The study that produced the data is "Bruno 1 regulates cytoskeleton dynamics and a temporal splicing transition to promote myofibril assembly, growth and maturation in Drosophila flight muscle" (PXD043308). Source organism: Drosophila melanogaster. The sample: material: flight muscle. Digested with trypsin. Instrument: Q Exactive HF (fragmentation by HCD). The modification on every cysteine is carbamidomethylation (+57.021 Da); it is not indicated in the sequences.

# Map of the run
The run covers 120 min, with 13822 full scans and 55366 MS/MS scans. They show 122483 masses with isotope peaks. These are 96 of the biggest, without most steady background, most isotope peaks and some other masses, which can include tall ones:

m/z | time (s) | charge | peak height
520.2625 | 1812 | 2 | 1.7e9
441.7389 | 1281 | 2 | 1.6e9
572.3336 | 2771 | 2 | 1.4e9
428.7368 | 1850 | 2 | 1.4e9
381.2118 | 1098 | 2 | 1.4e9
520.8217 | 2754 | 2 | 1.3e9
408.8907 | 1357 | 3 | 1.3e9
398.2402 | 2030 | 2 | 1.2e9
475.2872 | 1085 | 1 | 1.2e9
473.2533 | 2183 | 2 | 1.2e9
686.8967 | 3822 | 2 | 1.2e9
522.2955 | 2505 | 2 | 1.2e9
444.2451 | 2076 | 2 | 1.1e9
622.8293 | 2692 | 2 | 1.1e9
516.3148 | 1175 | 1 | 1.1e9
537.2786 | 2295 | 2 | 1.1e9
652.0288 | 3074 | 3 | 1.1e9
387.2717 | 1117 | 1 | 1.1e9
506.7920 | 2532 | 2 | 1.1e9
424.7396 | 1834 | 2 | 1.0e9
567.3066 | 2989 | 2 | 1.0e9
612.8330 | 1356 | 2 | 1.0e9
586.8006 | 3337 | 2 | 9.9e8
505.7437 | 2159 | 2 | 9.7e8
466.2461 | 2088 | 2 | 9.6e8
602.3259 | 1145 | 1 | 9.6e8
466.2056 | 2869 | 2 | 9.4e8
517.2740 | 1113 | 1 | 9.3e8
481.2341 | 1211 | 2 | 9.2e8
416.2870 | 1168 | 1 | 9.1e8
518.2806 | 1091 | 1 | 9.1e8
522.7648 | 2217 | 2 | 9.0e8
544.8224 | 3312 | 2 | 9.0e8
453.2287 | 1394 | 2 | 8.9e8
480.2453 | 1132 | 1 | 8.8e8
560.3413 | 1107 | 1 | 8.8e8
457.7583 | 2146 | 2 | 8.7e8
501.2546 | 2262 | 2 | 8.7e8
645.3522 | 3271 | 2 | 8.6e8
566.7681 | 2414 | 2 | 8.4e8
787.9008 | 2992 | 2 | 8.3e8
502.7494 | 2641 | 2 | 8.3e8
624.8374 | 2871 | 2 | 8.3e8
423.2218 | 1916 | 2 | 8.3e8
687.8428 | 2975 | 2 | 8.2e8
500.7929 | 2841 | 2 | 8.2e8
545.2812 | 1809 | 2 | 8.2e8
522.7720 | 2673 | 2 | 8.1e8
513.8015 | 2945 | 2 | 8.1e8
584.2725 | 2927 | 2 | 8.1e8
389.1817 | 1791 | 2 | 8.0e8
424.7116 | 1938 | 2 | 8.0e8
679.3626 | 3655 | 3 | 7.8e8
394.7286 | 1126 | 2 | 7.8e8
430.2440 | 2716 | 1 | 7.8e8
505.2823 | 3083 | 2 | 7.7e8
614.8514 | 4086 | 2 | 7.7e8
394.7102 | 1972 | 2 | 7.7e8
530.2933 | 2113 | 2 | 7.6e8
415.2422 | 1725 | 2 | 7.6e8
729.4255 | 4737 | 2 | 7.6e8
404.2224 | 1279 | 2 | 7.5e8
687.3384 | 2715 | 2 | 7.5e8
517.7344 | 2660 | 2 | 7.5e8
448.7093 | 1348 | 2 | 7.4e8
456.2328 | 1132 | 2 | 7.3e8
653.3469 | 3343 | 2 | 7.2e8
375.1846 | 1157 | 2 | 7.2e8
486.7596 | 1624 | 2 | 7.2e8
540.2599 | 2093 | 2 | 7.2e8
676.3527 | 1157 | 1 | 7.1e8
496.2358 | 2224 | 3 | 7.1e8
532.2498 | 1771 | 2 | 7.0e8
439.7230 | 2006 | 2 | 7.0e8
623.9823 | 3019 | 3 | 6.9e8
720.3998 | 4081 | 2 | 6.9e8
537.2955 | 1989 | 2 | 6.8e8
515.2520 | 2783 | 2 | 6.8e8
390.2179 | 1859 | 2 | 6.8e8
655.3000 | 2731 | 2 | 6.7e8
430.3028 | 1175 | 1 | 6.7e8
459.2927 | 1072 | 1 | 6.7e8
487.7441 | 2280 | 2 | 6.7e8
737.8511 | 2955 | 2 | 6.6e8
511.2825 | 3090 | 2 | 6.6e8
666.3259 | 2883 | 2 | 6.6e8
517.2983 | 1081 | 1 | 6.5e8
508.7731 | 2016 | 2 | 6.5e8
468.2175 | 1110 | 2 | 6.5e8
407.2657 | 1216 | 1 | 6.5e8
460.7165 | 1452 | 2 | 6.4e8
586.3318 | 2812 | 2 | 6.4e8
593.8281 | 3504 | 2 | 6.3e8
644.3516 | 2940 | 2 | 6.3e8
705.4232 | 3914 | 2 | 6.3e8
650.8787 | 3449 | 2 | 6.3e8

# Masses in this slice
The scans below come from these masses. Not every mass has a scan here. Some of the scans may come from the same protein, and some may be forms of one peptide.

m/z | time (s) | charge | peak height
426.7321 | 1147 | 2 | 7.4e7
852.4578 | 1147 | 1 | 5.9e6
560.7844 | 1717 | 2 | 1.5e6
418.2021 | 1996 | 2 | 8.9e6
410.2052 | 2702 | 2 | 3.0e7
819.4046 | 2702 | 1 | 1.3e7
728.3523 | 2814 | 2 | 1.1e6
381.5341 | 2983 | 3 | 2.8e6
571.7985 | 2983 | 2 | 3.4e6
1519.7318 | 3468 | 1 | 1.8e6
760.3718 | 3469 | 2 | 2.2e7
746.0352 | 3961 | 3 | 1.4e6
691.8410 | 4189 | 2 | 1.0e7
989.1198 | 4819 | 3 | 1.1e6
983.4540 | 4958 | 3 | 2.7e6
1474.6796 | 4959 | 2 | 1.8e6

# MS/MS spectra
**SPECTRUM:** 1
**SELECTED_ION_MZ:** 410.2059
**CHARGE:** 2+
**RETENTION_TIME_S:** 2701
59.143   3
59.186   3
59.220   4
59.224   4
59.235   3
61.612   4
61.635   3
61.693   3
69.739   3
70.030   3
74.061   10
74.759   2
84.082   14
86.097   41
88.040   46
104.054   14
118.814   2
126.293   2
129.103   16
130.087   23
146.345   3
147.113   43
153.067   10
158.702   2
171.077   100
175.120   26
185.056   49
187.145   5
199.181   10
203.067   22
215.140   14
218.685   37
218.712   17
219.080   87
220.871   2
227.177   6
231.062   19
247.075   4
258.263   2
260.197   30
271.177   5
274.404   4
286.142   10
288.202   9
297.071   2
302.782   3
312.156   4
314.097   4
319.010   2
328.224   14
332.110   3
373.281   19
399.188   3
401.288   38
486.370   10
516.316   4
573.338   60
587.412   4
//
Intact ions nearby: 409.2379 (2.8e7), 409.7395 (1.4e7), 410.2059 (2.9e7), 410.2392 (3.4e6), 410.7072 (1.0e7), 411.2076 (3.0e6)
Candidate sequences:
1. DMGDIIR - 95%
Fragment annotation:
ion	m/z
Imm-L/I	86.10
a1	88.04
Imm-M	104.05
y1	175.12
a2	219.08
b2	247.08
y2-NH3	271.18
int GDI	286.14
y2	288.20
y3	401.29
y4	516.32
y5	573.34
Likely co-fragmented peptide: DDTLLLK [z=2] - y1 147.11, b2 231.06, y2 260.20, b3 332.11, y3 373.28, y4 486.37, y5 587.41

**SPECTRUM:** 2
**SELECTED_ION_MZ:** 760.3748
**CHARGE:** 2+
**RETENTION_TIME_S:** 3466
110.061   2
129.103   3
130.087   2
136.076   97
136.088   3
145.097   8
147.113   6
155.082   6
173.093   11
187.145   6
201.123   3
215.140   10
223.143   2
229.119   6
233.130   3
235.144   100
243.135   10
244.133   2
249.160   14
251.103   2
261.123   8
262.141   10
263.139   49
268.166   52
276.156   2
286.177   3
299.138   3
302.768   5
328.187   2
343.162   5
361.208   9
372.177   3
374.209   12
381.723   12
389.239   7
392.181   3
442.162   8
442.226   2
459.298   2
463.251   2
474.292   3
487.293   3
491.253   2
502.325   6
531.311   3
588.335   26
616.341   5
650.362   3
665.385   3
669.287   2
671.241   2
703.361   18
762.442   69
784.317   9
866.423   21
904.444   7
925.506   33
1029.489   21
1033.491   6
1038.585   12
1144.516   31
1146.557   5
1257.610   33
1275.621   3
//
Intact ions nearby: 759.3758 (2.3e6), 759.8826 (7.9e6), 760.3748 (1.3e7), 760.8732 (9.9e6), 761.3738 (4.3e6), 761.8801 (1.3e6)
Candidate sequences:
1. YVIDYYDGGLVDK - 90%
Fragment annotation:
ion	m/z
y1-H2O	129.10
y1-NH3	130.09
Imm-Y	136.08
y1	147.11
int ID-CO	201.12
int ID	229.12
a2	235.14
y2	262.14
b2	263.14
int VID	328.19
int DGGL	343.16
y3	361.21
int IDY	392.18
int DYY	442.16
y4	474.29
b4	491.25
y5	531.31
y6	588.34
y7	703.36
y8	866.42
y9	1029.49
y10	1144.52
y11	1257.61

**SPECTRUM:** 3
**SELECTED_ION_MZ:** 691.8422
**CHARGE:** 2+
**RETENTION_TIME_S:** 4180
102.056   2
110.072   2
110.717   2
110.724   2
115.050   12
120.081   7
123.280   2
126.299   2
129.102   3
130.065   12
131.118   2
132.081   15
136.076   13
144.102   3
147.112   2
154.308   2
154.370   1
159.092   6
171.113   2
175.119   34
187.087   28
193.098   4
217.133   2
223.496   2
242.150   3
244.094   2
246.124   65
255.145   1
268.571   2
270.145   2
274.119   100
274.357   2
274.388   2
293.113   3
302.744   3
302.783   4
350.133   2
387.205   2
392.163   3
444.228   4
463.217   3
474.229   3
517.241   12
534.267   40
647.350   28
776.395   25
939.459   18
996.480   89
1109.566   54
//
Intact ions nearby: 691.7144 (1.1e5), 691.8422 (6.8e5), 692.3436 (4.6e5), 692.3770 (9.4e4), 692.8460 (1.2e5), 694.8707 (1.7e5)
Candidate sequences:
1. SWLGYELPFDR - 99%
Fragment annotation:
ion	m/z
Imm-E	102.06
Imm-F	120.08
Imm-Y	136.08
Imm-W	159.09
int LG	171.11
y1	175.12
a2	246.12
b2	274.12
int YE	293.11
int GYE	350.13
b3	387.21
b4	444.23
int LGYE	463.22
y4-NH3	517.24
y4	534.27
y5	647.35
y6	776.40
y7	939.46
y8	996.48
y9	1109.57

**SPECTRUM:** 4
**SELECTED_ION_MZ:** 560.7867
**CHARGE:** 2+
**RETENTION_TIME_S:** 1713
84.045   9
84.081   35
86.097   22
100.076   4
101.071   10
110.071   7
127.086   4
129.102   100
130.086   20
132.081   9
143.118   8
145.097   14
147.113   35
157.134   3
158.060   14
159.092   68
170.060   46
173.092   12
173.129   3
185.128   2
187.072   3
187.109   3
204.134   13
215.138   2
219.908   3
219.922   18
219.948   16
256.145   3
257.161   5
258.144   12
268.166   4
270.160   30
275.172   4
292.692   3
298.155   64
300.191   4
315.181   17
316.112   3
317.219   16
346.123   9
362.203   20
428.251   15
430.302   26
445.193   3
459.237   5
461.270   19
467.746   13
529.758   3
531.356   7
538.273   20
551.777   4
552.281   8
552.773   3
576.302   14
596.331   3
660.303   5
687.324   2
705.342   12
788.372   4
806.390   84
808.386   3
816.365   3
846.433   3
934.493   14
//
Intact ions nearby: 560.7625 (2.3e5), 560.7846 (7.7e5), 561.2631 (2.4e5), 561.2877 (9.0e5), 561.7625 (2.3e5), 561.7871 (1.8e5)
Candidate sequences:
1. WKTEDVSQK - 99%
Fragment annotation:
ion	m/z
Imm-E-H2O	84.05
Imm-K-NH3	84.08
Imm-Q	101.07
y1-H2O	129.10
y1-NH3	130.09
y1	147.11
Imm-W	159.09
int VS	187.11
y2-H2O	257.16
y2-NH3	258.14
y2	275.17
b2-NH3	298.16
b2	315.18
int TED	346.12
y3	362.20
int TEDV	445.19
y8-NH3++	459.24
y4	461.27
y8++	467.75
prec-H2O++	551.78
y5	576.30
b5	660.30
y6	705.34
y7-H2O	788.37
y7	806.39
y8	934.49

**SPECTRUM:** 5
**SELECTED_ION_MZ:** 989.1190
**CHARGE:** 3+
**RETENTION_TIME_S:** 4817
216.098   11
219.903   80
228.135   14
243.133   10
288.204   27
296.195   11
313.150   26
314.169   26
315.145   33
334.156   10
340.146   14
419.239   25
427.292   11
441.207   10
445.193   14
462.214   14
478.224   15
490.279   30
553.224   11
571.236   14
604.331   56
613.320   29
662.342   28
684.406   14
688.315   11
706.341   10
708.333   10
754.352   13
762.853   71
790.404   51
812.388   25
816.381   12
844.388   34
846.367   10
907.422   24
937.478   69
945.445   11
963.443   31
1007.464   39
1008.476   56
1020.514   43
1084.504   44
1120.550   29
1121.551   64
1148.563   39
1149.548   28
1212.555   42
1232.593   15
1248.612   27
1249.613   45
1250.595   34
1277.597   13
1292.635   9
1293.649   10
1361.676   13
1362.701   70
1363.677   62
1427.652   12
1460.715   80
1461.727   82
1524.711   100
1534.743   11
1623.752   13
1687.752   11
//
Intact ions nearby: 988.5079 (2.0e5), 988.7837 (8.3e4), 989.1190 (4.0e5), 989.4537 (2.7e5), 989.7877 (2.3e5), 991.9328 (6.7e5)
Candidate sequences:
1. VTEDGSVQFWQYPSQQM[+15.9949]FWNAMLR isolated at M+1 - 95%
Fragment annotation:
ion	m/z
y2	288.20
int PSQ	313.15
y3	419.24
int PSQQ	441.21
b4	445.19
int QFW	462.21
y4	490.28
b6-H2O	571.24
y5	604.33
b7	688.32
y12-NH3++	754.35
y12++	762.85
y6	790.40
y13-CH4SO++	812.39
b8	816.38
y13++	844.39
y7	937.48
b9-H2O	945.45
b9	963.44
y8-CH4SO	1020.51
y8	1084.50
y9-CH4SO	1148.56
y9	1212.56
b11	1277.60
y11	1427.65
y12-CH4SO	1460.72
y12-CH4SO isotope	1461.73
y12	1524.71
y13	1687.75

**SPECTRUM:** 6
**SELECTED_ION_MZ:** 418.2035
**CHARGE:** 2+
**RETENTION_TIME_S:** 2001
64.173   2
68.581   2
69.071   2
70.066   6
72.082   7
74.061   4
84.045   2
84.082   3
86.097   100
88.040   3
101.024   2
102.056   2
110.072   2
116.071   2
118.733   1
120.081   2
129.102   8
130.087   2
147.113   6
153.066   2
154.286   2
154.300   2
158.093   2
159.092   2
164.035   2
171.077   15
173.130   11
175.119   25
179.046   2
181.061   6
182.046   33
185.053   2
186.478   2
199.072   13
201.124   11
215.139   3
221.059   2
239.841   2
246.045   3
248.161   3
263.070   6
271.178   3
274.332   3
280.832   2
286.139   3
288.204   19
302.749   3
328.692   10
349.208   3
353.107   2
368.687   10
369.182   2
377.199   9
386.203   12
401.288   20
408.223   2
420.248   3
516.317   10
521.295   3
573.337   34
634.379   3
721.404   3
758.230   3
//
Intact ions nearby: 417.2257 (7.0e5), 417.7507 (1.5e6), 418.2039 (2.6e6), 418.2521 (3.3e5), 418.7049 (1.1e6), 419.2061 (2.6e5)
Compared with scan 1, this peptide measures about 16.00 Da heavier. Shared peaks include that scan's y1, y2, y3, y4 and y5. Moved by the same mass: that scan's b2 to 263.07.
Candidate sequences:
1. DM[+15.9949]GDIIR - 98%
Fragment annotation:
ion	m/z
Imm-L/I	86.10
a1	88.04
y1-NH3	158.09
y1	175.12
b2-CH4SO	199.07
b2	263.07
y2-NH3	271.18
int GDI	286.14
y2	288.20
prec-CH4SO++	386.20
y3	401.29
y4	516.32
y5	573.34

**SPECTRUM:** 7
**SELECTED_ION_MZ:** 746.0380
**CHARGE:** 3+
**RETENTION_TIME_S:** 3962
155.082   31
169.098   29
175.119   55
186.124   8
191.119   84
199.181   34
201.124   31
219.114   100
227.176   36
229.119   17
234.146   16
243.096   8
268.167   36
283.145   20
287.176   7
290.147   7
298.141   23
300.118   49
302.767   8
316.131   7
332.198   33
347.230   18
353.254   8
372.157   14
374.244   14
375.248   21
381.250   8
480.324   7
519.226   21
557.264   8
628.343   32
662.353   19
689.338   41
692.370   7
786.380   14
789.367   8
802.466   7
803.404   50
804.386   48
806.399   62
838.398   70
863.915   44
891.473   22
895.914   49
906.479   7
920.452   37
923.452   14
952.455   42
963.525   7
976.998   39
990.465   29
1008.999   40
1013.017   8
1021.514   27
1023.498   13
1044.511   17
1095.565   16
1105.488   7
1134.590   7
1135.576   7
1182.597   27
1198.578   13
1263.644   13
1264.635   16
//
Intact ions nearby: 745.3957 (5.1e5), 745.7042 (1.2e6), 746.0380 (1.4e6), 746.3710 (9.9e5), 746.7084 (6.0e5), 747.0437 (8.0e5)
Candidate sequences:
1. FALLDVRPAM[+15.9949]DSVDNVWDR isolated at M+1 - 99%
Fragment annotation:
ion	m/z
y1	175.12
a2	191.12
b2	219.11
y2	290.15
int PAM[+15.9949]	316.13
b3	332.20
y5	689.34
y14-CH4SO++	806.40
y14++	838.40
y15-CH4SO++	863.92
y15++	895.91
y16-CH4SO++	920.45
y16++	952.46
y17-CH4SO++	977.00
y8	990.47
y17++	1009.00
y18++	1044.51
y9	1105.49

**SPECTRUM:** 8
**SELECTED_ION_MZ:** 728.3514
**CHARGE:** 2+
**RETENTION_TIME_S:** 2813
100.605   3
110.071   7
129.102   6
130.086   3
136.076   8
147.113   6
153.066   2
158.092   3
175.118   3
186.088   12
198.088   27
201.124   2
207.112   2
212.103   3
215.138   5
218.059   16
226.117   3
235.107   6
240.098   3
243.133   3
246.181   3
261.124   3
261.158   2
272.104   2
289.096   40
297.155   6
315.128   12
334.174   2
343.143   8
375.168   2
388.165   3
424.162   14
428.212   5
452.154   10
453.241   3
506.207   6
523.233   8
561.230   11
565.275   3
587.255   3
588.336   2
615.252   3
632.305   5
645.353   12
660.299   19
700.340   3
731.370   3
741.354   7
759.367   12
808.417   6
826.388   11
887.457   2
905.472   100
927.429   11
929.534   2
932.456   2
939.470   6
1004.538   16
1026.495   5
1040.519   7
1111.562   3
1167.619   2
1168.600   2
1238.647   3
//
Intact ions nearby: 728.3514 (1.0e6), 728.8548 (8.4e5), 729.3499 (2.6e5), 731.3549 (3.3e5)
Candidate sequences:
1. GCAYVPYGGGEVVK - 99%
Fragment annotation:
ion	m/z
y1-H2O	129.10
y1-NH3	130.09
Imm-Y	136.08
y1	147.11
int AY-CO	207.11
b2	218.06
int AY	235.11
y2	246.18
int PY	261.12
b3	289.10
int AYV	334.17
int PYGG	375.17
a4	424.16
b4	452.15
y9++	453.24
int PYGGGE	561.23
y6	588.34
y7	645.35
y8	808.42
y9-H2O	887.46
y9	905.47
y10	1004.54
y11	1167.62
y12	1238.65
Likely co-fragmented peptide: AGAGSATLSMAYAGAR [z=2] - y1 175.12, y8 826.39, y9 939.47, y10 1040.52, y11 1111.56

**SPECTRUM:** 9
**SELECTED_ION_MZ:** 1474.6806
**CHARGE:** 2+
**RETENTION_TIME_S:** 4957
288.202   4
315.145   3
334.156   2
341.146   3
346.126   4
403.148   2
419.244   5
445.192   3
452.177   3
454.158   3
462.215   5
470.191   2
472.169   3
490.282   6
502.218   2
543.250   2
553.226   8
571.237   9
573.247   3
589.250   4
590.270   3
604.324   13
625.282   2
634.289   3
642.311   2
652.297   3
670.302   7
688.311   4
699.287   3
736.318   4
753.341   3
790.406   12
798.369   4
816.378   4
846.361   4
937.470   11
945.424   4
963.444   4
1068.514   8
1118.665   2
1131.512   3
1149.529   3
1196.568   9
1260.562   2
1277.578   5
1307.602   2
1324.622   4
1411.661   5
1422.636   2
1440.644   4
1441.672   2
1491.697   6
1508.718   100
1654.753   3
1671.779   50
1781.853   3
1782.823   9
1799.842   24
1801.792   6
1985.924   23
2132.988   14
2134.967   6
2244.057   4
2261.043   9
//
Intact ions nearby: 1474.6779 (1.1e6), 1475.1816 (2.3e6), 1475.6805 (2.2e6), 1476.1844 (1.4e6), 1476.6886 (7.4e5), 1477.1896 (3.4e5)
Candidate sequences:
1. VTEDGSVQFWQYPSQQMFWNAMLR - 99%
Fragment annotation:
ion	m/z
y2	288.20
int WQ	315.15
int FW	334.16
int TED	346.13
int TEDG	403.15
y3	419.24
b4	445.19
int QFW	462.22
y4	490.28
b5	502.22
b6-H2O	571.24
b6	589.25
int QFWQ	590.27
y5	604.32
int FWQY	625.28
b7-H2O	670.30
b7	688.31
y6	790.41
b8-H2O	798.37
b8	816.38
y7	937.47
b9-H2O	945.42
b9	963.44
y8	1068.51
b10-H2O	1131.51
b10	1149.53
y9	1196.57
b11-NH3	1260.56
b11	1277.58
y10-NH3	1307.60
y10	1324.62
y11	1411.66
b12-H2O	1422.64
b12	1440.64
y12-NH3	1491.70
y12	1508.72
y13-NH3	1654.75
y13	1671.78
y14-H2O	1781.85
y14-NH3	1782.82
y14	1799.84
y15	1985.92
y16	2132.99
y17	2261.04

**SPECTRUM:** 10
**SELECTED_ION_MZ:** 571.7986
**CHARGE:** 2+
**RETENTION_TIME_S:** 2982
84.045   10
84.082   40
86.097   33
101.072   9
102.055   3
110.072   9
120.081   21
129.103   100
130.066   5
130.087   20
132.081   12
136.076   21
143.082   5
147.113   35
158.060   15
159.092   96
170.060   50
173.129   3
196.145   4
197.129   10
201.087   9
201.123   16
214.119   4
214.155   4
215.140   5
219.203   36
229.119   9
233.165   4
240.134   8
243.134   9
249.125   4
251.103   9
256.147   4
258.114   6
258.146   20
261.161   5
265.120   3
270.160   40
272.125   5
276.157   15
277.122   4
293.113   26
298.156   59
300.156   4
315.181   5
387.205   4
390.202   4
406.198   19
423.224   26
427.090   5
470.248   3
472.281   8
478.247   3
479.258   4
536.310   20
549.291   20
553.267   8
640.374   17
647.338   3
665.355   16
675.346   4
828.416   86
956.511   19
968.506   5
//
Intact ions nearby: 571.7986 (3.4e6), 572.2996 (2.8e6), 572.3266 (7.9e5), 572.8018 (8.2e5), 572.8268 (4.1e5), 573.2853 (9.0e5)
Candidate sequences:
1. WKYELFEK - 99%
Fragment annotation:
ion	m/z
Imm-E-H2O	84.05
Imm-K-NH3	84.08
Imm-L/I	86.10
Imm-E	102.06
Imm-F	120.08
y1-H2O	129.10
y1-NH3	130.09
Imm-Y	136.08
y1	147.11
Imm-W	159.09
int EL-CO	215.14
int LF-CO	233.17
int EL	243.13
int FE-CO	249.13
y2-H2O	258.15
int LF	261.16
int YE-CO	265.12
y2	276.16
int FE	277.12
int YE	293.11
b2-NH3	298.16
b2	315.18
int ELF	390.20
y3-NH3	406.20
y3	423.22
y7-NH3++	470.25
b3	478.25
y4	536.31
int YELF	553.27
y5-H2O	647.34
y5	665.36
y6	828.42
y7	956.51

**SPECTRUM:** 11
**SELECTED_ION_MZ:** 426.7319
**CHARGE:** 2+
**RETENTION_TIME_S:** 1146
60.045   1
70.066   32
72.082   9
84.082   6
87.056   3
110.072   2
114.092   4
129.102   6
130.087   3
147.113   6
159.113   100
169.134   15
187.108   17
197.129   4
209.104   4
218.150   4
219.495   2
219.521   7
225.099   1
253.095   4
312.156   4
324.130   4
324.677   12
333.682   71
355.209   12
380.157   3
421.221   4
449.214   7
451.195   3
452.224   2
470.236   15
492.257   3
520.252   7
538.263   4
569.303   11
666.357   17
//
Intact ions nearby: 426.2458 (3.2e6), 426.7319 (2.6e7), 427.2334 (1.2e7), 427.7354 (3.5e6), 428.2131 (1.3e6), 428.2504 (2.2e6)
Candidate sequences:
1. SVPVDHAK - 99%
Fragment annotation:
ion	m/z
a1	60.05
Imm-P	70.07
Imm-V	72.08
Imm-K-NH3	84.08
Imm-H	110.07
y1-H2O	129.10
y1-NH3	130.09
y1	147.11
a2	159.11
int VP-CO	169.13
b2	187.11
int VP	197.13
int HA	209.10
y2	218.15
int DH-CO	225.10
int DH	253.10
int PVD	312.16
int DHA	324.13
y6-H2O++	324.68
y6++	333.68
y3	355.21
int PVDH	449.21
y4-H2O	452.22
y4	470.24
int PVDHA	520.25
y5	569.30
y6	666.36

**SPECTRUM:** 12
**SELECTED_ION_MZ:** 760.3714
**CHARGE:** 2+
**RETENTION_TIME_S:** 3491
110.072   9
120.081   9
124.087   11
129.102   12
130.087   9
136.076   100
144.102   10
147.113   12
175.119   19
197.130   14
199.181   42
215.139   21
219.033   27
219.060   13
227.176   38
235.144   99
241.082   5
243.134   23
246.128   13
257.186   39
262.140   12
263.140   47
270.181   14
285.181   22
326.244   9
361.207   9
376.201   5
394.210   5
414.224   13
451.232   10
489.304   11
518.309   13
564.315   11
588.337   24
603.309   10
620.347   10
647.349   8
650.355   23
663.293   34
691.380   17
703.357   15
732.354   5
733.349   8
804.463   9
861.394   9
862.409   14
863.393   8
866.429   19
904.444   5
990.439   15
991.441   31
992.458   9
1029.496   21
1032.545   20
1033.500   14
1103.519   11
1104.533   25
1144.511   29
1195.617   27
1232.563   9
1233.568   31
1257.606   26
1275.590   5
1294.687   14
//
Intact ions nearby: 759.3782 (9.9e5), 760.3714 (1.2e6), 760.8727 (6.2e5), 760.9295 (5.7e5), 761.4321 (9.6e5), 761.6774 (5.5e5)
Same precursor as scan 2 and at about the same time. Recurring here: that scan's y2, y3, y6, y7, y8, y9, y10 and y11.
Candidate sequences:
1. YVIDYYDGGLVDK - 99%
Fragment annotation:
ion	m/z
y1-H2O	129.10
y1-NH3	130.09
Imm-Y	136.08
y1	147.11
a2	235.14
y2	262.14
b2	263.14
int GLV	270.18
y3	361.21
y6	588.34
y7	703.36
y8	866.43
y9	1029.50
y10	1144.51
y11	1257.61
Likely co-fragmented peptide: LIVYNNLAMTQIK [z=2] - b2 227.18, b3 326.24, b4 489.30, y5 620.35, y6 691.38, y7 804.46, y10 1195.62, y11 1294.69

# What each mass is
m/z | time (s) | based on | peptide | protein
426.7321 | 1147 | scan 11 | SVPVDHAK | Cchl
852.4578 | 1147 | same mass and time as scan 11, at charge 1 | SVPVDHAK | Cchl
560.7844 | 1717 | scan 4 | WKTEDVSQK | Cchl
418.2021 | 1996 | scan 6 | DM[+15.9949]GDIIR | Cchl
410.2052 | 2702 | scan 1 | DMGDIIR | Cchl
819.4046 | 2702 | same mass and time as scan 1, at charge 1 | DMGDIIR | Cchl
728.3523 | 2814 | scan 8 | GCAYVPYGGGEVVK | RE03883p (Q7JZZ3)
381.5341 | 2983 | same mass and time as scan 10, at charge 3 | WKYELFEK | Cchl
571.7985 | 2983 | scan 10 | WKYELFEK | Cchl
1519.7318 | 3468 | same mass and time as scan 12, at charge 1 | YVIDYYDGGLVDK | Cchl
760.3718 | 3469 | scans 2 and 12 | YVIDYYDGGLVDK | Cchl
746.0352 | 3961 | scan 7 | FALLDVRPAM[+15.9949]DSVDNVWDR isolated at M+1 | Cchl
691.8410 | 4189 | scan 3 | SWLGYELPFDR | Cchl
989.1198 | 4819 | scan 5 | VTEDGSVQFWQYPSQQM[+15.9949]FWNAMLR isolated at M+1 | Cchl
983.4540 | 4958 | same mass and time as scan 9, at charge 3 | VTEDGSVQFWQYPSQQMFWNAMLR | Cchl
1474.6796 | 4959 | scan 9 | VTEDGSVQFWQYPSQQMFWNAMLR | Cchl

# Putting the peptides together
- Scans 1, 2, 3, 4, 5, 6, 7, 9, 10, 11 and 12: 8 peptides of Holocytochrome c-type synthase (Cchl, Q9VD55). These scans cover residues 16-23, 104-127, 132-147, 194-204, 218-230, 234-252 and 260-267 of its 281 residues.